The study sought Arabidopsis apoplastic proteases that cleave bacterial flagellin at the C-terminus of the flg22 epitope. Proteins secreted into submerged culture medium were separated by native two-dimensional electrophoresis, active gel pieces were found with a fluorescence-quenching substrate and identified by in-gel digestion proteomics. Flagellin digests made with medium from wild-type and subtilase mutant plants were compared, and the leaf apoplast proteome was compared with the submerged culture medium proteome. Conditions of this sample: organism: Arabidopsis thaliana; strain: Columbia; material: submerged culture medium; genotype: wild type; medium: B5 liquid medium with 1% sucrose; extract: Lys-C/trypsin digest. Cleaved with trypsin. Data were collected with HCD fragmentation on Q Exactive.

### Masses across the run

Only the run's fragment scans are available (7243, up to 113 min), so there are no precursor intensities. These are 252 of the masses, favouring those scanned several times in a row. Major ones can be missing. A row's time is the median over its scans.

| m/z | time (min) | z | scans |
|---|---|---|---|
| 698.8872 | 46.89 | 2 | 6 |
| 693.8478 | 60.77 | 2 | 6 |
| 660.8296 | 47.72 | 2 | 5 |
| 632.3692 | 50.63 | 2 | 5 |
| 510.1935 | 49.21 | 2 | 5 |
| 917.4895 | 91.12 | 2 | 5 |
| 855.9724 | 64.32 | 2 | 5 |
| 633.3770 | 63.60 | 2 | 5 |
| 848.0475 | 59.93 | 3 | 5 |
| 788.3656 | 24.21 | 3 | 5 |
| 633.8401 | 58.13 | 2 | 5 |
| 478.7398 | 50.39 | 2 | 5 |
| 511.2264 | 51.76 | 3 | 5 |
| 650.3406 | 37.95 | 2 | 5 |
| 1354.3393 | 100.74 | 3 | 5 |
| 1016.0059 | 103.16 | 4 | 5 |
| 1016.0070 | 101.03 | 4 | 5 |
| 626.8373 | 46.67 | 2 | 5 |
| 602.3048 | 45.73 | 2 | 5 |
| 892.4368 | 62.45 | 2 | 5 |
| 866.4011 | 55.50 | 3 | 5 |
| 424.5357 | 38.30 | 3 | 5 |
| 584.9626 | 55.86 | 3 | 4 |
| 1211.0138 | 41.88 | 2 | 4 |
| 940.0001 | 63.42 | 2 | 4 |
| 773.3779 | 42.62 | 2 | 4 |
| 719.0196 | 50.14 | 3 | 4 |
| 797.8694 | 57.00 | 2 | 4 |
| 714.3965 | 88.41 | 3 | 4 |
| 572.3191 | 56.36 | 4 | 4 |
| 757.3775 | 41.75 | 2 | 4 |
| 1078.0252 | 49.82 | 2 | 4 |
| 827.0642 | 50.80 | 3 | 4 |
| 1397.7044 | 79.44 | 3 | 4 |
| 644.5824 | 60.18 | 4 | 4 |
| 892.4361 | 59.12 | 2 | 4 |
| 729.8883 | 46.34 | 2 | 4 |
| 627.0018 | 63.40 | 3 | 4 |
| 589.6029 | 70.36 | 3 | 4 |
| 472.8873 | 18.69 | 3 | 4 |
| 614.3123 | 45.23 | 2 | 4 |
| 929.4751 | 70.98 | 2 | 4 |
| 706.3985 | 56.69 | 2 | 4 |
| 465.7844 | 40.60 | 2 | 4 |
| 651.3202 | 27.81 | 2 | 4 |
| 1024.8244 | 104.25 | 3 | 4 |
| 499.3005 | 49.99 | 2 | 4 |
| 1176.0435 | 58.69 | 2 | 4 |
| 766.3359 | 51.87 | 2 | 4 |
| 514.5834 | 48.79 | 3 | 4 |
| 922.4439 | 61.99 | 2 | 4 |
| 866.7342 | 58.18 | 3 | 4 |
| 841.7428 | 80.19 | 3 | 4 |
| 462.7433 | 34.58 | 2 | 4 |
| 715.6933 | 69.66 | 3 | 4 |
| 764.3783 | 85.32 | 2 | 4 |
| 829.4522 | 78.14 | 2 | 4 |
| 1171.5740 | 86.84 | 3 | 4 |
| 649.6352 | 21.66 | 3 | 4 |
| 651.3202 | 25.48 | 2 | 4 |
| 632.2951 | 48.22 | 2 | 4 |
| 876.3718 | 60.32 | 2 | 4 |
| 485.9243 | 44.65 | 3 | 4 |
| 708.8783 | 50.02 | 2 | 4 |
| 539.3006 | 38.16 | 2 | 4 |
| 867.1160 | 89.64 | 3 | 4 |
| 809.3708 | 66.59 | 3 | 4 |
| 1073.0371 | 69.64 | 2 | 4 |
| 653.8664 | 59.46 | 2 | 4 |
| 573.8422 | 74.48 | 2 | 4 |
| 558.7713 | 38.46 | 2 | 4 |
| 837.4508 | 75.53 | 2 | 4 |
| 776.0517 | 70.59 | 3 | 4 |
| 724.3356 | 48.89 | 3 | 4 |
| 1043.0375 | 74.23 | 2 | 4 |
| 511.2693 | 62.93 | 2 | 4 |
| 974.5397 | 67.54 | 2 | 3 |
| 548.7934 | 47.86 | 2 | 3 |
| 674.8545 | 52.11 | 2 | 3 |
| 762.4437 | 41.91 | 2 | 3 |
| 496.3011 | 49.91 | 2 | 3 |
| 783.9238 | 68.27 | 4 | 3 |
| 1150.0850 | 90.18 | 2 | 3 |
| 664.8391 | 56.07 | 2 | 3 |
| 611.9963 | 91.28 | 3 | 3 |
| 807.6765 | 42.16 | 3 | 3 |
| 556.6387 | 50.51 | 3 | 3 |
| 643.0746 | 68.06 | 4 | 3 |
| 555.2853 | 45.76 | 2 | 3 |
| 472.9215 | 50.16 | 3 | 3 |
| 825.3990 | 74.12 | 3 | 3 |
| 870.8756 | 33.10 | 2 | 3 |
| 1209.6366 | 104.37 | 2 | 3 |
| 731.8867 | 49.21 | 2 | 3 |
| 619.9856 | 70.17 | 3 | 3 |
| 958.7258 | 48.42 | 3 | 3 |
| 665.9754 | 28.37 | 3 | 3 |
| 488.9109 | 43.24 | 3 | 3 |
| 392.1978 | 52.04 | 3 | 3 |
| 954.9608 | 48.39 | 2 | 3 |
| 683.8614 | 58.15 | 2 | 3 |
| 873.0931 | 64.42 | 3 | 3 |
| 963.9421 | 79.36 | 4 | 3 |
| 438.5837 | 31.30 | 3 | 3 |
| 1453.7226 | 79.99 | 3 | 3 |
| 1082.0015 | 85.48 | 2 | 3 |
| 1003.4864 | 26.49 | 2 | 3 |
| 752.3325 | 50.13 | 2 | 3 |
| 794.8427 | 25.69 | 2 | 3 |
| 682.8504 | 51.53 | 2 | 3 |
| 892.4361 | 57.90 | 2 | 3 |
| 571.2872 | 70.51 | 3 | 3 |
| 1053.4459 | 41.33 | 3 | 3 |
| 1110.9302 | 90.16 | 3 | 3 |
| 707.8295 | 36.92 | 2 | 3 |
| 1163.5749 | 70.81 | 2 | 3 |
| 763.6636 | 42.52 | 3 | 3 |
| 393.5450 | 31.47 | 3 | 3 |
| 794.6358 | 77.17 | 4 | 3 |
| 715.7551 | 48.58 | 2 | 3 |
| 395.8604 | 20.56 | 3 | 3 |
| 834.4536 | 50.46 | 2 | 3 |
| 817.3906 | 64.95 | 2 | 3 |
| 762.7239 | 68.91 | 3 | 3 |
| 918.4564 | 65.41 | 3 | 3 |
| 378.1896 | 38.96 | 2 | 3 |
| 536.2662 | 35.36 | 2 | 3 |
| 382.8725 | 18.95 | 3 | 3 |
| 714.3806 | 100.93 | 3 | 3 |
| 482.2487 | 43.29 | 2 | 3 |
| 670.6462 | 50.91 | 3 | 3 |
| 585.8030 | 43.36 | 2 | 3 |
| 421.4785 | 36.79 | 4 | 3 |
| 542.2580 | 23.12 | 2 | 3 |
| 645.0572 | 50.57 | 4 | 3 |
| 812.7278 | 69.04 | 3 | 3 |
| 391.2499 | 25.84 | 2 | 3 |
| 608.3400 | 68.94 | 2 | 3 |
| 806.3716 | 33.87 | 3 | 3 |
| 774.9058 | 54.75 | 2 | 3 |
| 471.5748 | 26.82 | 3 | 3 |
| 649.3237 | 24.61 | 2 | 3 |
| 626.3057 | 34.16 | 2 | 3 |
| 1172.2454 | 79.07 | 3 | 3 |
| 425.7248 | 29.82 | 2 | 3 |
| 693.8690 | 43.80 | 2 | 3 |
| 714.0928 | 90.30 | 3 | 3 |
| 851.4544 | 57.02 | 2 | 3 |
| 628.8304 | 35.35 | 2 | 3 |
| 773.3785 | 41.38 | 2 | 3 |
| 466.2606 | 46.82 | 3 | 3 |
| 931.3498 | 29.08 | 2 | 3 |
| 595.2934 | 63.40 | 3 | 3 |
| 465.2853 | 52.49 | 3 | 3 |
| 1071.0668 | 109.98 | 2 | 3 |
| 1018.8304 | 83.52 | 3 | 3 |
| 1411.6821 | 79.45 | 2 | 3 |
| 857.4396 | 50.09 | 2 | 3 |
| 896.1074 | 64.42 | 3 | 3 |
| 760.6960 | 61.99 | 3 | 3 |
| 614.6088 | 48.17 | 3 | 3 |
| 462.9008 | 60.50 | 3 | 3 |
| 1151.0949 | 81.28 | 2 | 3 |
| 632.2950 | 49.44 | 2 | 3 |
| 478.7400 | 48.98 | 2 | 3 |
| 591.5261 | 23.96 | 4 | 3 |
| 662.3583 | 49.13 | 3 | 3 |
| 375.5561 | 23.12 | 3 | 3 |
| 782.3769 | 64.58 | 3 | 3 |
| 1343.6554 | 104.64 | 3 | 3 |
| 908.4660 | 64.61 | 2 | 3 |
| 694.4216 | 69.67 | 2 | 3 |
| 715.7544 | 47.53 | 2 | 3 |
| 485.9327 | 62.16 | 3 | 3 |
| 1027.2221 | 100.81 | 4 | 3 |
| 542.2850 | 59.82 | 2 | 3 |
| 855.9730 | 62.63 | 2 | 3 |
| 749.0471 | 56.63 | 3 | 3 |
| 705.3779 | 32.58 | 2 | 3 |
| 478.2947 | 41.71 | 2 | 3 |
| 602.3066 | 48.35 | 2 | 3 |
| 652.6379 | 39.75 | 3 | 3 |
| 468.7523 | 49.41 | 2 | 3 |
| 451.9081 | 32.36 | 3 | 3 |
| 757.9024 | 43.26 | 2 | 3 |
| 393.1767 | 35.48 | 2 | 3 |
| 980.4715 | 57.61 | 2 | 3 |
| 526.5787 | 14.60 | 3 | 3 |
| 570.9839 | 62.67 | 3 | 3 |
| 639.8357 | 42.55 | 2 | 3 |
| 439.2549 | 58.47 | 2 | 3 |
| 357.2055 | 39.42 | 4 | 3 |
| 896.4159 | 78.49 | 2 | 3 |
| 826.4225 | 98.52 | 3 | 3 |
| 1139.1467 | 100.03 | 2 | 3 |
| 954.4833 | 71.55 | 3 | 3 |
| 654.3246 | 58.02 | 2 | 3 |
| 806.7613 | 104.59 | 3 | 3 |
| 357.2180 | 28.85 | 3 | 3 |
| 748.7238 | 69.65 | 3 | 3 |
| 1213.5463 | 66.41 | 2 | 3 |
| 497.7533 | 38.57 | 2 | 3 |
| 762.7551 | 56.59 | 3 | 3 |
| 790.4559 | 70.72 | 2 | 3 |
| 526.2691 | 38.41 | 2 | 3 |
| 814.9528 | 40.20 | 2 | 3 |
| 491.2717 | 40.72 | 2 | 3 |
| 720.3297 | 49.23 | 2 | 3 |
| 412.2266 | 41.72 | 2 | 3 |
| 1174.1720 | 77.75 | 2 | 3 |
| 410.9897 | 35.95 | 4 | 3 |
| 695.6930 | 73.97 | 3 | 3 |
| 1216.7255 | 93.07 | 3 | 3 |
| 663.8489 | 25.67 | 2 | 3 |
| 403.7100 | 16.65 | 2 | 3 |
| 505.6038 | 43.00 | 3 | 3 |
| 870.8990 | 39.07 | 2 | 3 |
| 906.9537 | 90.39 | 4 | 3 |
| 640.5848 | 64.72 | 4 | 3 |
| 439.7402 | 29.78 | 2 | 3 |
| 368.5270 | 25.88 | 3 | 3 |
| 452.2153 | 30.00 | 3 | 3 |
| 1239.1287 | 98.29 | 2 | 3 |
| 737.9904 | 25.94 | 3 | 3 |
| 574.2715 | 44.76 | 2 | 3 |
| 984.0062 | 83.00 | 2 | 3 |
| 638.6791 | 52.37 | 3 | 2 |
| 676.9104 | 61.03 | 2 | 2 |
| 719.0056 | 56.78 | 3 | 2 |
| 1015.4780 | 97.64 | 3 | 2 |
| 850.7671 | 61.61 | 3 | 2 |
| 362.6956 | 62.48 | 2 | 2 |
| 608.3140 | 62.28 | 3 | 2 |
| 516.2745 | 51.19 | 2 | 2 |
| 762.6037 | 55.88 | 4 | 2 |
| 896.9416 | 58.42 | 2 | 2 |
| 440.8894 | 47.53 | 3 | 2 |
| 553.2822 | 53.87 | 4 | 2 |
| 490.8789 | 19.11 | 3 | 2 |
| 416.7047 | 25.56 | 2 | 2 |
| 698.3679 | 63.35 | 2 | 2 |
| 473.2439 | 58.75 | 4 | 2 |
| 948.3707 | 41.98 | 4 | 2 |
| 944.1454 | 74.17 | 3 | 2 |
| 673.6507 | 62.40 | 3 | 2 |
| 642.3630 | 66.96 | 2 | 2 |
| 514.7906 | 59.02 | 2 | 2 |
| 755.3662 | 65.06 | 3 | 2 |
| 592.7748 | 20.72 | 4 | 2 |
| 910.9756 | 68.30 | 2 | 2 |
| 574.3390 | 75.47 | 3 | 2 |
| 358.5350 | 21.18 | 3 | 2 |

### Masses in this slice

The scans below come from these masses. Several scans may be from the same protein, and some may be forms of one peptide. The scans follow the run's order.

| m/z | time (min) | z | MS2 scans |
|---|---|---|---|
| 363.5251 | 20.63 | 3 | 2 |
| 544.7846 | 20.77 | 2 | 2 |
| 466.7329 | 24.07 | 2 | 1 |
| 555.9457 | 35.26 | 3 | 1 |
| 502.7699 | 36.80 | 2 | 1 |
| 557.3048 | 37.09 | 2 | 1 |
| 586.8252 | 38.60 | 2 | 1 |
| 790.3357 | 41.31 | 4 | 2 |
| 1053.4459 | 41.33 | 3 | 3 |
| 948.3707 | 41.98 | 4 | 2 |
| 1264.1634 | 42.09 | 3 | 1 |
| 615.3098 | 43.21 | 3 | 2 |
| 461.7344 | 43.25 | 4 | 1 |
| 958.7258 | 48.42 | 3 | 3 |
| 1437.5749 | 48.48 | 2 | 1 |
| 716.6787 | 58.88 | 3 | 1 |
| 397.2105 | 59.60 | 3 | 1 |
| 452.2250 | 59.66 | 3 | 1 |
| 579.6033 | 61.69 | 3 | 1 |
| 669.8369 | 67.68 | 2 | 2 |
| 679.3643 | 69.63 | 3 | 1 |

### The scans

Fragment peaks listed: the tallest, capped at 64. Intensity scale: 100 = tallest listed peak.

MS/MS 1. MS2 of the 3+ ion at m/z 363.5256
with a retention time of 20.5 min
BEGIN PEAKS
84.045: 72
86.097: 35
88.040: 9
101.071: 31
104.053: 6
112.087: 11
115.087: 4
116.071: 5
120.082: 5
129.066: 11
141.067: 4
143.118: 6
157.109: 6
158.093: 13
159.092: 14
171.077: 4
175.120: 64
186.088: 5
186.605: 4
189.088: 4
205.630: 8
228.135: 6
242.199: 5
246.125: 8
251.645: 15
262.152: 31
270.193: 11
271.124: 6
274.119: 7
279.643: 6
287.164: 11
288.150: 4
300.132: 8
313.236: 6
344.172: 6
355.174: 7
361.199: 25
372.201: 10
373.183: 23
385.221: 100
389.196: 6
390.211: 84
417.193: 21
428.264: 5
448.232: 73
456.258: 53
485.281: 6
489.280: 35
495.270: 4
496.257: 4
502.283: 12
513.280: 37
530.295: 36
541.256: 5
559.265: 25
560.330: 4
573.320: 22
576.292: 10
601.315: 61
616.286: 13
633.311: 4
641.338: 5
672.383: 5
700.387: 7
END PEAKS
Best hit: RLDAGQSWR
Reliability: 99%
Source protein: Osmotin-like protein OSM34 (OSM34, P50700, Arabidopsis thaliana)
Peak assignments: 84.045 [immonium Q-NH3]; 86.097 [immonium L/I]; 88.040 [immonium D]; 101.071 [immonium Q]; 112.087 [immonium R-NH3]; 129.066 [internal AG]; 157.109 [y1-H2O]; 158.093 [y1-NH3]; 159.092 [immonium W]; 175.120 [y1]; 186.088 [internal GQ]; 242.199 [a2]; 246.125 [internal SW-CO]; 270.193 [b2]; 274.119 [internal SW]; 279.643 [y4-H2O 2+]; 344.172 [y2-NH3]; 361.199 [y2]; 385.221 [b3]; 428.264 [a4]; 448.232 [y3]; 456.258 [b4]; 485.281 [a5]; 495.270 [b5-H2O]; 496.257 [b5-NH3]; 513.280 [b5]; 559.265 [y4-NH3]; 576.292 [y4]; 616.286 [y5-NH3]; 633.311 [y5]; 641.338 [b6]

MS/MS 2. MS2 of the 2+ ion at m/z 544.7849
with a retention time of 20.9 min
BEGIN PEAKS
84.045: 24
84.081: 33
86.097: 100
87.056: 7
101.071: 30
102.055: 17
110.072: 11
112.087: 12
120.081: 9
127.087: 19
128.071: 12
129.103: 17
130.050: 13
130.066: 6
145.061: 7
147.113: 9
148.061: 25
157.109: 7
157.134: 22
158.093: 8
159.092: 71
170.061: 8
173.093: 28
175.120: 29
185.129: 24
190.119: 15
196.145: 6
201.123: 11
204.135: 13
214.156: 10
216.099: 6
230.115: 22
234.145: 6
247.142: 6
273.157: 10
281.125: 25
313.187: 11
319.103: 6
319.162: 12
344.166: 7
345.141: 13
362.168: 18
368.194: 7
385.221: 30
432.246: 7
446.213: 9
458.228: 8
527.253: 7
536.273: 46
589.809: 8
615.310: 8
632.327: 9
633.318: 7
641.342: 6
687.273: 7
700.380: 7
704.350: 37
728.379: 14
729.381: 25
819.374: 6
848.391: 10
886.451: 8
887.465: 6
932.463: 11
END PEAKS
The same neutral mass as scan 1, in a different charge state and at about the same time. The peaks in common include scan 1's b3, b6, y1 and y5.
Best hit: RLDAGQSWR
Reliability: 99%
Source protein: Osmotin-like protein OSM34 (OSM34, P50700, Arabidopsis thaliana)
Peak assignments: 84.045 [immonium Q-NH3]; 86.097 [immonium L/I]; 101.071 [immonium Q]; 112.087 [immonium R-NH3]; 157.109 [y1-H2O]; 158.093 [y1-NH3]; 159.092 [immonium W]; 175.120 [y1]; 344.166 [y6-NH3 2+]; 368.194 [b3-NH3]; 385.221 [b3]; 458.228 [y8-NH3 2+]; 536.273 [precursor-NH3 2+]; 615.310 [y5-H2O]; 633.318 [y5]; 641.342 [b6]; 700.380 [a7]; 704.350 [y6]; 728.379 [b7]; 819.374 [y7]; 932.463 [y8]

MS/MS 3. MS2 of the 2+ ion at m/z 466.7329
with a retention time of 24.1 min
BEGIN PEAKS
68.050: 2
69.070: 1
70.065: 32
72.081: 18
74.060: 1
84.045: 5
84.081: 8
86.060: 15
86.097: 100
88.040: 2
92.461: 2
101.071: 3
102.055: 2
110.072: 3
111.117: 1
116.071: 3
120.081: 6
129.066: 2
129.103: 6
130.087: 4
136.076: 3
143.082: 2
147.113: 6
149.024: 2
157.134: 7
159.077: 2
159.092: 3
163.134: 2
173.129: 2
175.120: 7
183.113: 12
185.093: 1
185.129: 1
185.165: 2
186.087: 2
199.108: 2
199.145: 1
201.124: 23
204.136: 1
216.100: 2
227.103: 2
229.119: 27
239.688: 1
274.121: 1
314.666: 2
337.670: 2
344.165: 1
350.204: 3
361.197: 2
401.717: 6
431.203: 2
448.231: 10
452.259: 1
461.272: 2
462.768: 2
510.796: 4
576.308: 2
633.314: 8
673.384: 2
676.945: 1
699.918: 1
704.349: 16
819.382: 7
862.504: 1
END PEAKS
Against scan 1, the neutral mass is about 156.10 Da lighter. Shared peaks include that scan's y1, y2, y3 and y5. Moved by the same mass: scan 1's b3 to 229.119 (b2 here).
Best hit: LDAGQSWR
Reliability: 99%
Source protein: Osmotin-like protein OSM34 (OSM34, P50700, Arabidopsis thaliana)
Peak assignments: 84.045 [immonium Q-NH3]; 86.097 [immonium L/I]; 88.040 [immonium D]; 101.071 [immonium Q]; 129.066 [internal AG]; 159.092 [immonium W]; 175.120 [y1]; 186.087 [internal GQ]; 201.124 [a2]; 216.100 [internal QS]; 229.119 [b2]; 274.121 [internal SW]; 361.197 [y2]; 431.203 [y3-NH3]; 448.231 [y3]; 633.314 [y5]; 704.349 [y6]; 819.382 [y7]

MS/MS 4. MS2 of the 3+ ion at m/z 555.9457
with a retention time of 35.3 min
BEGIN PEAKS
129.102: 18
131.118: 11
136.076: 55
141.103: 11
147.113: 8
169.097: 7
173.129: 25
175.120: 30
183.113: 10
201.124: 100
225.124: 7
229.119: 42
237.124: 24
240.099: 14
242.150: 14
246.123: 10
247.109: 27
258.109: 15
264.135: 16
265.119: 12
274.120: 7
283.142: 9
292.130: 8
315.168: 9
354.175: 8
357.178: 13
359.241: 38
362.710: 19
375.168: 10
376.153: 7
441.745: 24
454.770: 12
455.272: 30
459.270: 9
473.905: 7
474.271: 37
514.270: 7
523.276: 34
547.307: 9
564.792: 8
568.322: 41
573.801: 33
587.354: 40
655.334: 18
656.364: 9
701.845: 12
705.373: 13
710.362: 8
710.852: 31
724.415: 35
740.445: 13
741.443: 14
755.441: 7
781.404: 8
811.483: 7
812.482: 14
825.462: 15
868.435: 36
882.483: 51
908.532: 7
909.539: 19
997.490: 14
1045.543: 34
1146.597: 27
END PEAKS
Best hit: VEQYTYGTHLDIAR
Reliability: 99%
Source protein: DUF2790 domain-containing protein (PSPTO_1824, Q885K8, Pseudomonas syringae)
Peak assignments: 136.076 [immonium Y]; 175.120 [y1]; 201.124 [a2]; 229.119 [b2]; 237.124 [internal YT-CO]; 240.099 [internal EQ-H2O]; 247.109 [internal YT-H2O]; 258.109 [internal EQ]; 264.135 [internal QY-CO]; 265.119 [internal YT]; 292.130 [internal QY]; 357.178 [b3]; 359.241 [y3]; 362.710 [y6 2+]; 441.745 [y8 2+]; 474.271 [y4]; 514.270 [y9-H2O 2+]; 523.276 [y9 2+]; 564.792 [y10-H2O 2+]; 573.801 [y10 2+]; 587.354 [y5]; 655.334 [y11 2+]; 710.362 [y12-H2O 2+]; 724.415 [y6]; 825.462 [y7]; 882.483 [y8]; 1045.543 [y9]; 1146.597 [y10]

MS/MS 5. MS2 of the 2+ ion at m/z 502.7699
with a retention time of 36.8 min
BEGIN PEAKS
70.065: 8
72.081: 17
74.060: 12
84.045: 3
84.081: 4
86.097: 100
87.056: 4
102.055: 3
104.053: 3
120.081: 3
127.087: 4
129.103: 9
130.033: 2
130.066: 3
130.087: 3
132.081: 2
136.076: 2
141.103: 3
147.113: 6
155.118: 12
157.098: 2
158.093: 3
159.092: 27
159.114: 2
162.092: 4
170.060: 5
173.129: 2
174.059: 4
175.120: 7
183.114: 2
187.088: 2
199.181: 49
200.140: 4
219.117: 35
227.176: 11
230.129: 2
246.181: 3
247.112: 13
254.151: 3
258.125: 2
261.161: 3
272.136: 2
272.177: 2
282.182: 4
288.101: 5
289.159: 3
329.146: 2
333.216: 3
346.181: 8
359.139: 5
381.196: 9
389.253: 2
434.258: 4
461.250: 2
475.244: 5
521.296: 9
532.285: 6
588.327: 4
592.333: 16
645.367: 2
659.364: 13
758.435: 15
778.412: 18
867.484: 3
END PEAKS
Best hit: M[Oxidation]VVALWNR
Reliability: 99%
Source protein: Alpha-galactosidase 3 (AGAL3, Q8VXZ7, Arabidopsis thaliana)
Peak assignments: 72.081 [immonium V]; 86.097 [immonium L/I]; 87.056 [immonium N]; 104.053 [immonium M]; 158.093 [y1-NH3]; 159.092 [immonium W]; 175.120 [y1]; 183.114 [b2-CH4SO]; 219.117 [a2]; 247.112 [b2]; 272.136 [y2-NH3]; 282.182 [b3-CH4SO]; 289.159 [y2]; 346.181 [b3]; 475.244 [y3]; 588.327 [y4]; 659.364 [y5]; 758.435 [y6]

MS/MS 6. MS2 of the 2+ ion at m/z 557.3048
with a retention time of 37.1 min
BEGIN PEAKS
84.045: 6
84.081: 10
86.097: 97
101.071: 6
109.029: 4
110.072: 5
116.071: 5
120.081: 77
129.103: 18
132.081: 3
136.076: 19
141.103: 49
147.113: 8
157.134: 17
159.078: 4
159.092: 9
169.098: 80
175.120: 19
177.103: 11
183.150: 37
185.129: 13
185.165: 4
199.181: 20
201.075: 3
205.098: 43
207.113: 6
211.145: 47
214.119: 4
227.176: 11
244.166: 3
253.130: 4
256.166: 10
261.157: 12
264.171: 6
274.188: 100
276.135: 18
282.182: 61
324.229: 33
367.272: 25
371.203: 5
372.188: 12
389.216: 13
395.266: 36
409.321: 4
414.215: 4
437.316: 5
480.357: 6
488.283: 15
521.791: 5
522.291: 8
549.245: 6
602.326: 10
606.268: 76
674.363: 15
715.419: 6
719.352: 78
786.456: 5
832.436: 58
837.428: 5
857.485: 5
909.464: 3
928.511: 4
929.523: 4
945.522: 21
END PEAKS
Best hit: APLLIGC[Carbamidomethyl]DVR
Reliability: 80%
Other contenders: APLIIGC[Carbamidomethyl]DVR (confidence 5%)
Source protein: Alpha-galactosidase 3 (AGAL3, Q8VXZ7, Arabidopsis thaliana)
Peak assignments (first sequence): 86.097 [immonium L/I]; 141.103 [a2]; 169.098 [b2]; 175.120 [y1]; 183.150 [internal PL-CO]; 199.181 [internal LL-CO]; 211.145 [internal PL]; 227.176 [internal LL]; 264.171 [b3-H2O]; 274.188 [y2]; 282.182 [b3]; 324.229 [internal PLL]; 367.272 [a4]; 371.203 [y3-H2O]; 372.188 [y3-NH3]; 389.216 [y3]; 395.266 [b4]; 437.316 [internal PLLI]; 521.791 [y9 2+]; 549.245 [y4]; 606.268 [y5]; 719.352 [y6]; 832.436 [y7]; 945.522 [y8]
Likely also present: FGAYWVQGGK (2+, m/z 556.78): 147.113 [y1]; 205.098 [b2]; 261.157 [y3]; 276.135 [b3]; 488.283 [y5]; 674.363 [y6]; 837.428 [y7]

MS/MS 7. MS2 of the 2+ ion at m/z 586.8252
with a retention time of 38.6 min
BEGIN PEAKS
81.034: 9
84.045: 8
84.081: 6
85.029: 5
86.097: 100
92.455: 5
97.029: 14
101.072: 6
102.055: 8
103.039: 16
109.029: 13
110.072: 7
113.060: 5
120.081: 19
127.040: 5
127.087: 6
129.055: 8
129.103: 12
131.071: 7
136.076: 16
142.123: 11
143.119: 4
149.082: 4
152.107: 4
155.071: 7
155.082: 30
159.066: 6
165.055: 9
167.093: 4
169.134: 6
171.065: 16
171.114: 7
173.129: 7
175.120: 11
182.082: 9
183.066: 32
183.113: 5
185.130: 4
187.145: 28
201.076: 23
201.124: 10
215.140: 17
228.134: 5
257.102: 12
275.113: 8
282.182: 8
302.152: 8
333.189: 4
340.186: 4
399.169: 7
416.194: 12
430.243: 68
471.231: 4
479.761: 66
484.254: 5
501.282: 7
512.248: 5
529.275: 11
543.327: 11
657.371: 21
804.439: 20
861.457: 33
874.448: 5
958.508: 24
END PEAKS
Best hit: ITPGFNLPASR
Reliability: 99%
Source protein: Appr-1-p processing enzyme family protein (At2g40600, Q8H114, Arabidopsis thaliana)
Peak assignments: 86.097 [immonium L/I]; 120.081 [immonium F]; 127.087 [internal PG-CO]; 155.082 [internal PG]; 175.120 [y1]; 187.145 [a2]; 215.140 [b2]; 228.134 [internal NL]; 282.182 [internal LPA]; 302.152 [internal PGF]; 333.189 [y3]; 416.194 [internal PGFN]; 430.243 [y4]; 479.761 [y9 2+]; 529.275 [internal PGFNL]; 543.327 [y5]; 657.371 [y6]; 804.439 [y7]; 861.457 [y8]; 958.508 [y9]

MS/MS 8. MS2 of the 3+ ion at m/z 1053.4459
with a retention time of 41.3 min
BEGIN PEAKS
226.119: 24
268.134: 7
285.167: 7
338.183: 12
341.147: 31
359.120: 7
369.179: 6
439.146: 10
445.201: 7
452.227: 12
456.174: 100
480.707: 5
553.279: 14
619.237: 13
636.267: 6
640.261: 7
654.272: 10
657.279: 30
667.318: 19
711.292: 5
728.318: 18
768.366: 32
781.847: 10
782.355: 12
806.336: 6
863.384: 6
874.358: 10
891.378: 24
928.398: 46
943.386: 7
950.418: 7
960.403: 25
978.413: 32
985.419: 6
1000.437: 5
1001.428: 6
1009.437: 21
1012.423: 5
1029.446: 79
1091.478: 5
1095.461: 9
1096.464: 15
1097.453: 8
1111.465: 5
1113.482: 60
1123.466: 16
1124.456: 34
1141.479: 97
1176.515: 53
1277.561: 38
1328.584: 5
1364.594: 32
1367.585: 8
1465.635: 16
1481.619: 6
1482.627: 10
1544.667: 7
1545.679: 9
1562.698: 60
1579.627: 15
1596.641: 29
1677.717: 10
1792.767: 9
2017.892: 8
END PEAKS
Best hit: QRC[Carbamidomethyl]PDAYSYPQDDPTSTFTC[Carbamidomethyl]TNTNYR
Reliability: 99%
Source protein: Osmotin-like protein OSM34 (OSM34, P50700, Arabidopsis thaliana)
Peak assignments: 226.119 [internal PQ]; 268.134 [y4-H2O 2+]; 285.167 [b2]; 338.183 [y2]; 341.147 [internal PQD]; 359.120 [internal QDD]; 445.201 [b3]; 452.227 [y3]; 456.174 [internal PQDD]; 480.707 [b8-H2O 2+]; 553.279 [y4]; 654.272 [internal PQDDPT]; 657.279 [b5]; 667.318 [y5]; 711.292 [b6-NH3]; 728.318 [b6]; 768.366 [y6]; 781.847 [y13 2+]; 782.355 [y13 2+ iso1]; 863.384 [a7]; 874.358 [b7-NH3]; 891.378 [b7]; 928.398 [y7]; 950.418 [a8]; 960.403 [b8-H2O]; 978.413 [b8]; 1000.437 [y17-H2O 2+]; 1009.437 [y17 2+]; 1012.423 [y8-NH3]; 1029.446 [y8]; 1113.482 [a9]; 1123.466 [b9-H2O]; 1124.456 [b9-NH3]; 1141.479 [b9]; 1176.515 [y9]; 1277.561 [y10]; 1364.594 [y11]; 1465.635 [y12]; 1481.619 [b12]; 1482.627 [b12 iso1]; 1545.679 [y13-NH3]; 1562.698 [y13]; 1579.627 [b13-NH3]; 1596.641 [b13]; 1677.717 [y14]; 1792.767 [y15]

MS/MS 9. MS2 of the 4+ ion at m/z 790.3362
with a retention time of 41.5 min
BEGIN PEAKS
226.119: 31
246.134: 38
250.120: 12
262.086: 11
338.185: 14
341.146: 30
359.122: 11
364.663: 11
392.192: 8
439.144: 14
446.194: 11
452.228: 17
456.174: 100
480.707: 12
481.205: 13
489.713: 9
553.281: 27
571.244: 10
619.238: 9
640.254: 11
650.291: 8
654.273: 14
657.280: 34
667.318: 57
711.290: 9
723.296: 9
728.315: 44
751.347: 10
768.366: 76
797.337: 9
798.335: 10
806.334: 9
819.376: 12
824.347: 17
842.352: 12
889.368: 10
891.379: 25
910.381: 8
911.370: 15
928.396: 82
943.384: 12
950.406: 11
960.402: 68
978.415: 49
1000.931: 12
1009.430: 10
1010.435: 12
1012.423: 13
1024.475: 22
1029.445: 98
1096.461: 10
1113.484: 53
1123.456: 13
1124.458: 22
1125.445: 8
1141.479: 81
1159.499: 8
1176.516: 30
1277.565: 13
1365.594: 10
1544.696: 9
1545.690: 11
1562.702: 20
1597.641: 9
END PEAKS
The same neutral mass as scan 8, at another charge and at about the same time. Shared peaks include that scan's y5, y6, y7, y8, y9, y10, y13 and y17 2+.
Best hit: QRC[Carbamidomethyl]PDAYSYPQDDPTSTFTC[Carbamidomethyl]TNTNYR
Reliability: 99%
Source protein: Osmotin-like protein OSM34 (OSM34, P50700, Arabidopsis thaliana)
Peak assignments: 226.119 [internal PQ]; 262.086 [internal TC[Carbamidomethyl]]; 338.185 [y2]; 341.146 [internal PQD]; 359.122 [internal QDD]; 364.663 [b6 2+]; 446.194 [b7 2+]; 452.228 [y3]; 456.174 [internal PQDD]; 480.707 [b8-H2O 2+]; 481.205 [b8-H2O 2+ iso1]; 489.713 [b8 2+]; 553.281 [y4]; 571.244 [b9 2+]; 640.254 [b5-NH3]; 650.291 [y5-NH3]; 654.273 [internal PQDDPT]; 657.280 [b5]; 667.318 [y5]; 711.290 [b6-NH3]; 728.315 [b6]; 751.347 [y6-NH3]; 768.366 [y6]; 889.368 [b15-NH3 2+]; 891.379 [b7]; 910.381 [y7-H2O]; 911.370 [y7-NH3]; 928.396 [y7]; 960.402 [b8-H2O]; 978.415 [b8]; 1000.931 [y17-NH3 2+]; 1009.430 [y17 2+]; 1012.423 [y8-NH3]; 1029.445 [y8]; 1113.484 [a9]; 1123.456 [b9-H2O]; 1124.458 [b9-NH3]; 1141.479 [b9]; 1159.499 [y9-NH3]; 1176.516 [y9]; 1277.565 [y10]; 1544.696 [y13-H2O]; 1545.690 [y13-H2O iso1]; 1562.702 [y13]

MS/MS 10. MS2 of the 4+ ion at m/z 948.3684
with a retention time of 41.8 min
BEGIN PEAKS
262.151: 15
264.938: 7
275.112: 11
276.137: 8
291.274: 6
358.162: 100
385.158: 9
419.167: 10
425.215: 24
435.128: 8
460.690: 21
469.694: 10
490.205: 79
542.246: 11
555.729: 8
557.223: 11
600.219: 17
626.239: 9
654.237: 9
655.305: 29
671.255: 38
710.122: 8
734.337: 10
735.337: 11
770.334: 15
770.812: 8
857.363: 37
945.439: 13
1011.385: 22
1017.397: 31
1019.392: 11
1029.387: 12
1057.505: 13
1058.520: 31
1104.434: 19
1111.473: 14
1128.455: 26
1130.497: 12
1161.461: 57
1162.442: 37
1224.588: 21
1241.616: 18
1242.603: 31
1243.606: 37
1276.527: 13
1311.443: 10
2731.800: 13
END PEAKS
Best hit: APGGC[Carbamidomethyl]NNPC[Carbamidomethyl]TVFQTNQYC[Carbamidomethyl]C[Carbamidomethyl]TNGQGSC[Carbamidomethyl]SDTEYSR
Reliability: 90%
Source protein: Osmotin-like protein OSM34 (OSM34, P50700, Arabidopsis thaliana)
Peak assignments: 262.151 [y2]; 425.215 [y3]; 557.223 [b6]; 600.219 [internal PGGC[Carbamidomethyl]NN]; 654.237 [b7-NH3]; 655.305 [y5]; 671.255 [b7]; 770.334 [y6]; 857.363 [y7]; 1011.385 [b10-H2O]; 1017.397 [y8]; 1029.387 [b10]; 1104.434 [y9]; 1128.455 [b11]; 1161.461 [y10]

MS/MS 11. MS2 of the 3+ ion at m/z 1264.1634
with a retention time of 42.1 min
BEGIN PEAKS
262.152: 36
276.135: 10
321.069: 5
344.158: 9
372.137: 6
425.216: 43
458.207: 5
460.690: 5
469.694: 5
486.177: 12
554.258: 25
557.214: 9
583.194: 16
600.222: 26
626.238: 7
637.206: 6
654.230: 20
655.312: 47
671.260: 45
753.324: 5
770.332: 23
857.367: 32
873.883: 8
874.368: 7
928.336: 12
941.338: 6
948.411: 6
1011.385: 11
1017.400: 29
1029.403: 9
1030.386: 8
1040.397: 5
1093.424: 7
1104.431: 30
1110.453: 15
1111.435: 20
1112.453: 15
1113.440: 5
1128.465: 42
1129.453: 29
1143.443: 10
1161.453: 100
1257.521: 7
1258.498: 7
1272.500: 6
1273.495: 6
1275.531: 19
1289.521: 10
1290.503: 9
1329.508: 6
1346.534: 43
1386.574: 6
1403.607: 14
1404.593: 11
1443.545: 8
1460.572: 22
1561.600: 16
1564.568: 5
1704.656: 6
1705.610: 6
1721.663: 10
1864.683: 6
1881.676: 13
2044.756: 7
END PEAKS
Same neutral mass as scan 10, at another charge and at about the same time. Shared peaks include scan 10's y2, y3, y5, y6, y7, y8, y9 and y10.
Best hit: APGGC[Carbamidomethyl]NNPC[Carbamidomethyl]TVFQTNQYC[Carbamidomethyl]C[Carbamidomethyl]TNGQGSC[Carbamidomethyl]SDTEYSR
Reliability: 99%
Source protein: Osmotin-like protein OSM34 (OSM34, P50700, Arabidopsis thaliana)
Peak assignments: 262.152 [y2]; 276.135 [internal FQ]; 321.069 [internal C[Carbamidomethyl]C[Carbamidomethyl]]; 344.158 [internal QTN]; 372.137 [internal NPC[Carbamidomethyl]]; 425.216 [y3]; 458.207 [internal PC[Carbamidomethyl]TV]; 486.177 [internal C[Carbamidomethyl]NNP]; 554.258 [y4]; 557.214 [b6]; 600.222 [internal PGGC[Carbamidomethyl]NN]; 654.230 [b7-NH3]; 655.312 [y5]; 671.260 [b7]; 770.332 [y6]; 857.367 [y7]; 928.336 [b9]; 941.338 [y16 2+]; 1011.385 [b10-H2O]; 1017.400 [y8]; 1029.403 [b10]; 1104.431 [y9]; 1110.453 [b11-H2O]; 1111.435 [b11-NH3]; 1128.465 [b11]; 1143.443 [y10-H2O]; 1161.453 [y10]; 1257.521 [b12-H2O]; 1258.498 [y21 2+]; 1272.500 [y11-NH3]; 1273.495 [y11-NH3 iso1]; 1275.531 [b12]; 1289.521 [y11]; 1329.508 [y12-NH3]; 1346.534 [y12]; 1386.574 [b13-NH3]; 1403.607 [b13]; 1443.545 [y13-NH3]; 1460.572 [y13]; 1561.600 [y14]; 1704.656 [y15-NH3]; 1721.663 [y15]; 1864.683 [y16-NH3]; 1881.676 [y16]; 2044.756 [y17]

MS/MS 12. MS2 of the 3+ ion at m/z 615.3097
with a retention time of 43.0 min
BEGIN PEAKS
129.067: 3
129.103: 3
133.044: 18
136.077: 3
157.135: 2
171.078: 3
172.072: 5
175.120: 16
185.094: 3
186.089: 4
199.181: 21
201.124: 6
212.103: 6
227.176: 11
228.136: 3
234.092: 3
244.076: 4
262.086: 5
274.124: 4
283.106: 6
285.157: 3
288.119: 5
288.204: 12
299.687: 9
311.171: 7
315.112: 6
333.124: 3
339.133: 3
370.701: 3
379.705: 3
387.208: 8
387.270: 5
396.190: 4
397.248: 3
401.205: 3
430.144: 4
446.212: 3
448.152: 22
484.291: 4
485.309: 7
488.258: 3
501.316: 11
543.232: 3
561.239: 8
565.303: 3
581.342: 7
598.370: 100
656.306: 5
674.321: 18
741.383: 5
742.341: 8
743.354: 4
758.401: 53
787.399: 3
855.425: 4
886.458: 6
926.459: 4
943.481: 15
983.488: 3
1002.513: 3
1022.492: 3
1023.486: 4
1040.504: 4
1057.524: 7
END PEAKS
Best hit: ILC[Carbamidomethyl]TADINGQC[Carbamidomethyl]PNVLR
Reliability: 99%
Source protein: Osmotin-like protein OSM34 (OSM34, P50700, Arabidopsis thaliana)
Peak assignments: 133.044 [immonium C(cam)]; 172.072 [internal NG]; 175.120 [y1]; 186.089 [internal GQ]; 199.181 [a2]; 212.103 [internal PN]; 227.176 [b2]; 228.136 [internal IN]; 234.092 [internal C[Carbamidomethyl]T-CO]; 244.076 [internal C[Carbamidomethyl]T-H2O]; 262.086 [internal C[Carbamidomethyl]T]; 274.124 [internal LC[Carbamidomethyl]]; 285.157 [internal ING]; 288.119 [internal TAD]; 288.204 [y2]; 299.687 [y5 2+]; 311.171 [internal PNV]; 315.112 [internal C[Carbamidomethyl]TA-H2O]; 333.124 [internal C[Carbamidomethyl]TA]; 379.705 [y6 2+]; 387.208 [b3]; 387.270 [y3]; 401.205 [internal TADI]; 446.212 [internal LC[Carbamidomethyl]TA]; 448.152 [internal C[Carbamidomethyl]TAD]; 484.291 [y4-NH3]; 488.258 [b4]; 501.316 [y4]; 581.342 [y5-NH3]; 598.370 [y5]; 656.306 [b6-H2O]; 674.321 [b6]; 758.401 [y6]; 787.399 [b7]; 886.458 [y7]; 926.459 [y8-NH3]; 943.481 [y8]; 1040.504 [y9-NH3]; 1057.524 [y9]

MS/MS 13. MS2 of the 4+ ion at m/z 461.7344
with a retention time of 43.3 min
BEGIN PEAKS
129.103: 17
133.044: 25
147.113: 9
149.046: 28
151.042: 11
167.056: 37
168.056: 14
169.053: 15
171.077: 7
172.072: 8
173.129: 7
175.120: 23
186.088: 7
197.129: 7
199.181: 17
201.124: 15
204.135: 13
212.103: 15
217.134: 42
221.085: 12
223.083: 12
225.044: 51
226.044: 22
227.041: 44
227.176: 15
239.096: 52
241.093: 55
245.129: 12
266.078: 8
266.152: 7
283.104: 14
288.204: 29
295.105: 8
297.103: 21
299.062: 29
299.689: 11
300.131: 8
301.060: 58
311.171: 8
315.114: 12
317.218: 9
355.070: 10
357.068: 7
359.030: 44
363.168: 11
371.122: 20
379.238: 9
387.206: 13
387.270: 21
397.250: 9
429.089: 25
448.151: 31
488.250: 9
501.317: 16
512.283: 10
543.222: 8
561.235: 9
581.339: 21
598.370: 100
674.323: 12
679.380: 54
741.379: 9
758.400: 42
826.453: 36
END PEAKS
The same neutral mass as scan 12, at another charge and at about the same time. Recurring here: that scan's b6, y1, y2, y3, y4, y5, y5 2+ and y6.
Best hit: ILC[Carbamidomethyl]TADINGQC[Carbamidomethyl]PNVLR
Reliability: 99%
Source protein: Osmotin-like protein OSM34 (OSM34, P50700, Arabidopsis thaliana)
Peak assignments: 133.044 [immonium C(cam)]; 175.120 [y1]; 199.181 [a2]; 227.176 [b2]; 288.204 [y2]; 299.689 [y5 2+]; 300.131 [internal NGQ]; 311.171 [internal PNV]; 387.206 [b3]; 387.270 [y3]; 448.151 [internal C[Carbamidomethyl]TAD]; 488.250 [b4]; 501.317 [y4]; 581.339 [y5-NH3]; 598.370 [y5]; 674.323 [b6]; 741.379 [y6-NH3]; 758.400 [y6]

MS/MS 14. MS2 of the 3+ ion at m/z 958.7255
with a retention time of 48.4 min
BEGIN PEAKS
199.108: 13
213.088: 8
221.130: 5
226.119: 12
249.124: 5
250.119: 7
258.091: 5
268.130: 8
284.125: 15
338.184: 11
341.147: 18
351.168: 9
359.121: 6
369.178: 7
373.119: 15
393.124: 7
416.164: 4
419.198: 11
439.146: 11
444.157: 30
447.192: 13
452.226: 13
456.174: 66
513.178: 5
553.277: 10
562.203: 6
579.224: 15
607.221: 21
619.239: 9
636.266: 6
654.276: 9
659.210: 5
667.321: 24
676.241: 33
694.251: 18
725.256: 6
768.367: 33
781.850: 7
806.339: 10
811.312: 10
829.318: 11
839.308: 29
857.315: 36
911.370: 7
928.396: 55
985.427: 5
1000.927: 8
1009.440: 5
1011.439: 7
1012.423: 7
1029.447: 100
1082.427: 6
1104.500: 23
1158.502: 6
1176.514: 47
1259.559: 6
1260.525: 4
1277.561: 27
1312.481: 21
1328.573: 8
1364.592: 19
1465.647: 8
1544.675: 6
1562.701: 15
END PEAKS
Relative to scan 9, the neutral mass is about 284.16 Da lighter. Recurring here: that scan's y5, y6, y7, y8, y9, y10, y13 and y17 2+. Moved by the same mass: that scan's b5 to 373.119 (b3 here), b6 to 444.157 (b4 here), b7 to 607.221 (b5 here), b8 to 694.251 (b6 here), b9 to 857.315 (b7 here).
Best hit: C[Carbamidomethyl]PDAYSYPQDDPTSTFTC[Carbamidomethyl]TNTNYR
Reliability: 99%
Source protein: Osmotin-like protein OSM34 (OSM34, P50700, Arabidopsis thaliana)
Peak assignments: 199.108 [internal PT]; 213.088 [internal PD]; 221.130 [internal TF-CO]; 226.119 [internal PQ]; 249.124 [internal TF]; 258.091 [b2]; 284.125 [internal PDA]; 338.184 [y2]; 341.147 [internal PQD]; 359.121 [internal QDD]; 373.119 [b3]; 416.164 [a4]; 444.157 [b4]; 447.192 [internal PDAY]; 452.226 [y3]; 456.174 [internal PQDD]; 553.277 [y4]; 579.224 [a5]; 607.221 [b5]; 654.276 [internal PQDDPT]; 667.321 [y5]; 676.241 [b6-H2O]; 694.251 [b6]; 768.367 [y6]; 781.850 [y13 2+]; 829.318 [a7]; 839.308 [b7-H2O]; 857.315 [b7]; 911.370 [y7-NH3]; 928.396 [y7]; 1000.927 [y17-NH3 2+]; 1009.440 [y17 2+]; 1011.439 [y8-H2O]; 1012.423 [y8-NH3]; 1029.447 [y8]; 1082.427 [b9]; 1158.502 [y9-H2O]; 1176.514 [y9]; 1259.559 [y10-H2O]; 1260.525 [y10-NH3]; 1277.561 [y10]; 1312.481 [b11]; 1364.592 [y11]; 1465.647 [y12]; 1544.675 [y13-H2O]; 1562.701 [y13]

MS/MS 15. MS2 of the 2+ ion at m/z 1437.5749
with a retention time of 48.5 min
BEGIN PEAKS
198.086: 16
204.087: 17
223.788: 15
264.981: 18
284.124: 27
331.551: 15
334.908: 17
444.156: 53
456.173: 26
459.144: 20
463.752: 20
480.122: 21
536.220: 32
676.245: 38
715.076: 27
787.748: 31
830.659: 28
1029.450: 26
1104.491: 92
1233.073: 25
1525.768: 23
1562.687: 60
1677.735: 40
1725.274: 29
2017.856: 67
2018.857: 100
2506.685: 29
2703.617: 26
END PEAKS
The same neutral mass as scan 14, at another charge and at about the same time. Shared peaks include scan 14's b4, y8 and y13.
Best hit: C[Carbamidomethyl]PDAYSYPQDDPTSTFTC[Carbamidomethyl]TNTNYR
Reliability: 60%
Other contenders: something else (confidence 40%)
Source protein: Osmotin-like protein OSM34 (OSM34, P50700, Arabidopsis thaliana), if the peptide is right
Peak assignments: 284.124 [internal PDA]; 444.156 [b4]; 456.173 [internal PQDD]; 676.245 [b6-H2O]; 1029.450 [y8]; 1562.687 [y13]; 1677.735 [y14]; 2017.856 [y17]; 2018.857 [y17 iso1]

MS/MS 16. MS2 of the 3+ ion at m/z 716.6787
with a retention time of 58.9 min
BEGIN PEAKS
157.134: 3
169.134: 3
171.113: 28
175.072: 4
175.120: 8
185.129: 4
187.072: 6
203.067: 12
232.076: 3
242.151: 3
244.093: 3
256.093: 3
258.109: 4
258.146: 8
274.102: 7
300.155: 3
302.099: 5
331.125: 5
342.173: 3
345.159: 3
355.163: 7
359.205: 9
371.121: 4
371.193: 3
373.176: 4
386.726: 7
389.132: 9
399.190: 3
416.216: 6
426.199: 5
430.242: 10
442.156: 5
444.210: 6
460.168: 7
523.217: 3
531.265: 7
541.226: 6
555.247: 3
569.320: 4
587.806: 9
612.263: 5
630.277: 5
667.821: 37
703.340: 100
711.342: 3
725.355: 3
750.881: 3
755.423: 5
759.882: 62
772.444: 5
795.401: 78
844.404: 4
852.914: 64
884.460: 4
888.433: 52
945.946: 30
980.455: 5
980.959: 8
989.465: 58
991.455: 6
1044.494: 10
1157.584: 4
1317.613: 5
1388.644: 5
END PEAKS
Best hit: GLSDADALAC[Carbamidomethyl]LC[Carbamidomethyl]ESVRAPSR
Reliability: 99%
Source protein: Bifunctional inhibitor/lipid-transfer protein/seed storage 2S albumin superfamily protein (At4g22505, F4JLV7, Arabidopsis thaliana)
Peak assignments: 157.134 [internal AL-CO]; 171.113 [b2]; 175.072 [internal SD-CO]; 175.120 [y1]; 185.129 [internal AL]; 187.072 [internal DA]; 203.067 [internal SD]; 232.076 [internal AC[Carbamidomethyl]]; 256.093 [internal SDA-H2O]; 258.109 [internal ADA]; 258.146 [b3]; 274.102 [internal SDA]; 300.155 [internal DAL]; 302.099 [internal DAD]; 345.159 [internal LAC[Carbamidomethyl]]; 355.163 [b4-H2O]; 359.205 [y3]; 371.193 [internal ADAL]; 373.176 [b4]; 386.726 [y7 2+]; 389.132 [internal SDAD]; 416.216 [a5]; 426.199 [b5-H2O]; 430.242 [y4]; 444.210 [b5]; 531.265 [y9 2+]; 541.226 [b6-H2O]; 569.320 [y5-NH3]; 587.806 [y10 2+]; 612.263 [b7-H2O]; 630.277 [b7]; 667.821 [y11 2+]; 703.340 [y12 2+]; 725.355 [b8-H2O]; 750.881 [y13-H2O 2+]; 755.423 [y7-NH3]; 759.882 [y13 2+]; 772.444 [y7]; 795.401 [y14 2+]; 844.404 [y15-NH3 2+]; 852.914 [y15 2+]; 884.460 [y8-NH3]; 888.433 [y16 2+]; 945.946 [y17 2+]; 980.455 [y18-H2O 2+]; 980.959 [y18-NH3 2+]; 989.465 [y18 2+]; 1044.494 [y9-NH3]; 1157.584 [y10-NH3]; 1317.613 [y11-NH3]; 1388.644 [y12-NH3]

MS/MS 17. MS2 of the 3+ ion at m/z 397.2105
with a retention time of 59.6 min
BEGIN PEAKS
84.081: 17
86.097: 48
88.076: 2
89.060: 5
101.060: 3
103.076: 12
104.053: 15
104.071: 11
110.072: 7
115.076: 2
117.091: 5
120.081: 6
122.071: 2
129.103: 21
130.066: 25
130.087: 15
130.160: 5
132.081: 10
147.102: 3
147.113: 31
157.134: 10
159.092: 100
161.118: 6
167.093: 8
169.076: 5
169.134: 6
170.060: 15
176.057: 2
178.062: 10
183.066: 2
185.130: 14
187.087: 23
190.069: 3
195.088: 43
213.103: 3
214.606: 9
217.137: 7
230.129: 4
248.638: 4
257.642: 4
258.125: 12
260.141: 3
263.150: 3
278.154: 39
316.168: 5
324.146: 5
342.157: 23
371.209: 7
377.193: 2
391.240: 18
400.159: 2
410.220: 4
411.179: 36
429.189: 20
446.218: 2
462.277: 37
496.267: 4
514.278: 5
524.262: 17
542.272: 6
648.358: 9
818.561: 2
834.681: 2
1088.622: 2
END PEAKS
Best hit: GHFSIWALMK
Reliability: 99%
Source protein: Alpha-galactosidase 3 (AGAL3, Q8VXZ7, Arabidopsis thaliana)
Peak assignments: 84.081 [immonium K-NH3]; 86.097 [immonium L/I]; 104.053 [immonium M]; 110.072 [immonium H]; 120.081 [immonium F]; 129.103 [y1-H2O]; 130.087 [y1-NH3]; 147.113 [y1]; 157.134 [internal AL-CO]; 159.092 [immonium W]; 167.093 [a2]; 185.130 [internal AL]; 195.088 [b2]; 230.129 [internal WA-CO]; 258.125 [internal WA]; 260.141 [y2-H2O]; 278.154 [y2]; 316.168 [y5-NH3 2+]; 324.146 [b3-H2O]; 342.157 [b3]; 371.209 [internal IWA]; 391.240 [y3]; 411.179 [b4-H2O]; 429.189 [b4]; 462.277 [y4]; 514.278 [a5]; 524.262 [b5-H2O]; 542.272 [b5]; 648.358 [y5]

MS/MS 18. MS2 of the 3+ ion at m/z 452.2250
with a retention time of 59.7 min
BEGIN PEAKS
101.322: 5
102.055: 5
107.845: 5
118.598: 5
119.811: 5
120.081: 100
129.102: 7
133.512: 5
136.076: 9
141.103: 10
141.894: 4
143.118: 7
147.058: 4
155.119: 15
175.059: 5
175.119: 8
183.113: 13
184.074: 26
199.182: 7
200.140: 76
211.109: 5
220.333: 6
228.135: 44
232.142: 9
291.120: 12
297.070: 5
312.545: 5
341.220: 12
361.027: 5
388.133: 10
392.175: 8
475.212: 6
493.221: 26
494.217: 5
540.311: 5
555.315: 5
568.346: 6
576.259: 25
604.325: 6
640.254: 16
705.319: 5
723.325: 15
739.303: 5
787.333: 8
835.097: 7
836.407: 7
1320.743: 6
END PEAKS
Best hit: NIINLFM[Oxidation]TC[Carbamidomethyl]GR
Reliability: 99%
Source protein: Bifunctional inhibitor/lipid-transfer protein/seed storage 2S albumin superfamily protein (At4g22505, F4JLV7, Arabidopsis thaliana)
Peak assignments: 120.081 [immonium F]; 175.119 [y1]; 200.140 [a2]; 211.109 [b2-NH3]; 228.135 [b2]; 232.142 [y2]; 341.220 [b3]; 392.175 [y3]; 475.212 [y4-H2O]; 493.221 [y4]; 568.346 [b5]; 576.259 [y5-CH4SO]; 640.254 [y5]; 723.325 [y6-CH4SO]; 787.333 [y6]

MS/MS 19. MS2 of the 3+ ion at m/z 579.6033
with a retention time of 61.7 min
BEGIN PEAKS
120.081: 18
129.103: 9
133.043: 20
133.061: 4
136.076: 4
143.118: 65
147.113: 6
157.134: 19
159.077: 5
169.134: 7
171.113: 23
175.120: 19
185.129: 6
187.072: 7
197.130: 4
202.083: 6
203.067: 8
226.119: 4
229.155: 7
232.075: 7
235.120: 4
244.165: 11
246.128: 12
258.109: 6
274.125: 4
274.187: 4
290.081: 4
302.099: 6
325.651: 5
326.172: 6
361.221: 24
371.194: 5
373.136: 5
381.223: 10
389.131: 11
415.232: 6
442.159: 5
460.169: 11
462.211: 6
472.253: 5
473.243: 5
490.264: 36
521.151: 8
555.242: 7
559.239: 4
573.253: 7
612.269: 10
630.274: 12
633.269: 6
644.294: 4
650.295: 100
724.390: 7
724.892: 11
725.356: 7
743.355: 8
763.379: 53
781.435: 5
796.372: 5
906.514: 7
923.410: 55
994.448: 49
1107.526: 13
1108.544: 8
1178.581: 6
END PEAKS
Against scan 16, the neutral mass is about 411.23 Da lighter. Recurring here: that scan's b2, b7 and y1. Moved by the same mass, divided by the ion's charge: scan 16's y7 to 361.221 (y3 here), y9 2+ to 325.651 (y5 2+ here), y11 2+ to 462.211 (y7 2+ here).
Best hit: GLSDADALAC[Carbamidomethyl]LC[Carbamidomethyl]ESVR
Reliability: 99%
Source protein: Bifunctional inhibitor/lipid-transfer protein/seed storage 2S albumin superfamily protein (At4g22505, F4JLV7, Arabidopsis thaliana)
Peak assignments: 133.043 [immonium C(cam)]; 143.118 [a2]; 157.134 [internal AL-CO]; 159.077 [internal DA-CO]; 171.113 [b2]; 175.120 [y1]; 185.129 [internal AL]; 187.072 [internal DA]; 203.067 [internal SD]; 232.075 [internal AC[Carbamidomethyl]]; 246.128 [internal C[Carbamidomethyl]L-CO]; 258.109 [internal ADA]; 274.125 [internal C[Carbamidomethyl]L]; 274.187 [y2]; 290.081 [internal C[Carbamidomethyl]E]; 302.099 [internal DAD]; 325.651 [y5 2+]; 361.221 [y3]; 371.194 [internal ADAL]; 373.136 [internal DADA]; 389.131 [internal SDAD]; 462.211 [y7 2+]; 472.253 [y4-H2O]; 490.264 [y4]; 559.239 [b6]; 612.269 [b7-H2O]; 630.274 [b7]; 633.269 [y5-NH3]; 650.295 [y5]; 725.356 [b8-H2O]; 743.355 [b8]; 763.379 [y6]; 923.410 [y7]; 994.448 [y8]; 1107.526 [y9]

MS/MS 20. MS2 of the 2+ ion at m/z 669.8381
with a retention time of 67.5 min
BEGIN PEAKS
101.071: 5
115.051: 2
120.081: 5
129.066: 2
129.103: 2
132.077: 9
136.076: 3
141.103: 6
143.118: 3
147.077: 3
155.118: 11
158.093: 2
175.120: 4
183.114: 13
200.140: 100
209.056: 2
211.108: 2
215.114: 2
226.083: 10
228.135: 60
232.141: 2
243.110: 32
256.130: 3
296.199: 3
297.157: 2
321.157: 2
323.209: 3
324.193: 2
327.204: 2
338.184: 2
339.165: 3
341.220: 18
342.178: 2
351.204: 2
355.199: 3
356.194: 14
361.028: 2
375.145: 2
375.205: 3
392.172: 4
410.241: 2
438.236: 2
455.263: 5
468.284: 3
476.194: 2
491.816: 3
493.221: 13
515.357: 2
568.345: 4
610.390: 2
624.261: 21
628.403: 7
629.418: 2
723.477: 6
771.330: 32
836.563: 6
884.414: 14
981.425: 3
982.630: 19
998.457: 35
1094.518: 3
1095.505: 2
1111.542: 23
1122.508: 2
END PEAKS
Compared with scan 18, the neutral mass is about 15.99 Da lighter. Shared peaks include scan 18's b2, b3, b5, y1, y2, y3 and y4. Moved by the same mass: scan 18's y5 to 624.261, y6 to 771.330.
Best hit: NIINLFMTC[Carbamidomethyl]GR
Reliability: 99%
Source protein: Bifunctional inhibitor/lipid-transfer protein/seed storage 2S albumin superfamily protein (At4g22505, F4JLV7, Arabidopsis thaliana)
Peak assignments: 120.081 [immonium F]; 158.093 [y1-NH3]; 175.120 [y1]; 200.140 [a2]; 211.108 [b2-NH3]; 215.114 [y2-NH3]; 228.135 [b2]; 232.141 [y2]; 323.209 [b3-H2O]; 324.193 [b3-NH3]; 341.220 [b3]; 375.145 [y3-NH3]; 375.205 [internal NLF]; 392.172 [y3]; 438.236 [b4-NH3]; 455.263 [b4]; 476.194 [y4-NH3]; 493.221 [y4]; 568.345 [b5]; 624.261 [y5]; 771.330 [y6]; 884.414 [y7]; 981.425 [y8-NH3]; 998.457 [y8]; 1094.518 [y9-NH3]; 1111.542 [y9]

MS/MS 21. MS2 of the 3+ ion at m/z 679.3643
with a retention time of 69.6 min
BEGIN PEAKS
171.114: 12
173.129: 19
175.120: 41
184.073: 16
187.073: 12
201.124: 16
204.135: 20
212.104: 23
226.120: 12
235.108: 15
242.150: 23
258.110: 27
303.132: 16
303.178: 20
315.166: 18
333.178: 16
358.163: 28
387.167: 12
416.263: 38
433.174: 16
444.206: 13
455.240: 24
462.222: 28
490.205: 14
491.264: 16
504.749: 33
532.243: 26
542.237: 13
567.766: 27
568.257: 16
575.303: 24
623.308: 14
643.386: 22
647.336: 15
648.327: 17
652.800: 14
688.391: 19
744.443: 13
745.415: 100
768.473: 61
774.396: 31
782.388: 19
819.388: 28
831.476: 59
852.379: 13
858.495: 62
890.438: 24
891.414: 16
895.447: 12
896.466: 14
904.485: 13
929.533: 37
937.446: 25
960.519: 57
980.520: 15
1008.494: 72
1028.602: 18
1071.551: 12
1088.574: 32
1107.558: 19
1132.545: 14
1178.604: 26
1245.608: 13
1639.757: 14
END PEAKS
Best hit: GFLRGDQYAVALGLLEEGK
Reliability: 99%
Source protein: 3'(2'),5'-bisphosphate nucleotidase 1 (SAL1, Q42546, Arabidopsis thaliana)
Peak assignments: 204.135 [y2]; 242.150 [internal AVA]; 315.166 [y3-H2O]; 333.178 [y3]; 444.206 [y4-H2O]; 462.222 [y4]; 504.749 [b9 2+]; 575.303 [y5]; 688.391 [y6]; 745.415 [y7]; 774.396 [b7]; 858.495 [y8]; 929.533 [y9]; 937.446 [b8]; 1008.494 [b9]; 1028.602 [y10]; 1107.558 [b10]; 1178.604 [b11]

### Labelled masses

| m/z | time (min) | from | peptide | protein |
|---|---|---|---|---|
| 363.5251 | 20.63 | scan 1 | RLDAGQSWR | OSM34 |
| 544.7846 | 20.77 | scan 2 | RLDAGQSWR | OSM34 |
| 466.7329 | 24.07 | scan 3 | LDAGQSWR | OSM34 |
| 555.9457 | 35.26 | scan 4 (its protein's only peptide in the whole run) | VEQYTYGTHLDIAR | DUF2790 domain-containing protein (Q885K8) (rests on one peptide) |
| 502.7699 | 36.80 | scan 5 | M[Oxidation]VVALWNR | AGAL3 |
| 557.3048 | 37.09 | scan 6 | APLLIGC[Carbamidomethyl]DVR (I or L uncertain) | AGAL3 |
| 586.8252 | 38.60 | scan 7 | ITPGFNLPASR | Appr-1-p processing enzyme family protein (Q8H114) |
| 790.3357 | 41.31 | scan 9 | QRC[Carbamidomethyl]PDAYSYPQDDPTSTFTC[Carbamidomethyl]TNTNYR | OSM34 |
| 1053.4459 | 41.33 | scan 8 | QRC[Carbamidomethyl]PDAYSYPQDDPTSTFTC[Carbamidomethyl]TNTNYR | OSM34 |
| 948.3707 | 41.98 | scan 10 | APGGC[Carbamidomethyl]NNPC[Carbamidomethyl]TVFQTNQYC[Carbamidomethyl]C[Carbamidomethyl]TNGQGSC[Carbamidomethyl]SDTEYSR | OSM34 |
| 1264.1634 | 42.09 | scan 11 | APGGC[Carbamidomethyl]NNPC[Carbamidomethyl]TVFQTNQYC[Carbamidomethyl]C[Carbamidomethyl]TNGQGSC[Carbamidomethyl]SDTEYSR | OSM34 |
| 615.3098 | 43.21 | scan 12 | ILC[Carbamidomethyl]TADINGQC[Carbamidomethyl]PNVLR | OSM34 |
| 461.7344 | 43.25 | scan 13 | ILC[Carbamidomethyl]TADINGQC[Carbamidomethyl]PNVLR | OSM34 |
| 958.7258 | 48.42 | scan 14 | C[Carbamidomethyl]PDAYSYPQDDPTSTFTC[Carbamidomethyl]TNTNYR | OSM34 |
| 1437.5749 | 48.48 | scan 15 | C[Carbamidomethyl]PDAYSYPQDDPTSTFTC[Carbamidomethyl]TNTNYR (uncertain) | OSM34, if the peptide is right |
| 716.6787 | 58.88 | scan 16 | GLSDADALAC[Carbamidomethyl]LC[Carbamidomethyl]ESVRAPSR | Bifunctional inhibitor/lipid-transfer protein/seed storage 2S albumin superfamily protein (F4JLV7) |
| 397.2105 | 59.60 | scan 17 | GHFSIWALMK | AGAL3 |
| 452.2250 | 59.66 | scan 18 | NIINLFM[Oxidation]TC[Carbamidomethyl]GR | Bifunctional inhibitor/lipid-transfer protein/seed storage 2S albumin superfamily protein (F4JLV7) |
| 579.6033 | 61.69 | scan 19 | GLSDADALAC[Carbamidomethyl]LC[Carbamidomethyl]ESVR | Bifunctional inhibitor/lipid-transfer protein/seed storage 2S albumin superfamily protein (F4JLV7) |
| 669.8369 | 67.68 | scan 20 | NIINLFMTC[Carbamidomethyl]GR | Bifunctional inhibitor/lipid-transfer protein/seed storage 2S albumin superfamily protein (F4JLV7) |
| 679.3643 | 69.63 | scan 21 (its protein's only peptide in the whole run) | GFLRGDQYAVALGLLEEGK | SAL1 (rests on one peptide) |

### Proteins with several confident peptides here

- Scans 1, 2, 3, 8, 9, 10, 11, 12, 13 and 14: 6 peptides of Osmotin-like protein OSM34 (OSM34, P50700, Arabidopsis thaliana). These scans cover residues 46-54, 141-189 and 193-218 of its 244 residues. Scan 15 may belong here too.
- Scans 5, 6 and 17: 3 peptides of Alpha-galactosidase 3 (AGAL3, Q8VXZ7, Arabidopsis thaliana). These scans cover residues 295-314 and 365-372 of its 437 residues.
- Scans 16, 18, 19 and 20: 3 peptides of Bifunctional inhibitor/lipid-transfer protein/seed storage 2S albumin superfamily protein (At4g22505, F4JLV7, Arabidopsis thaliana). These scans cover residues 487-506 and 511-521 of its 530 residues.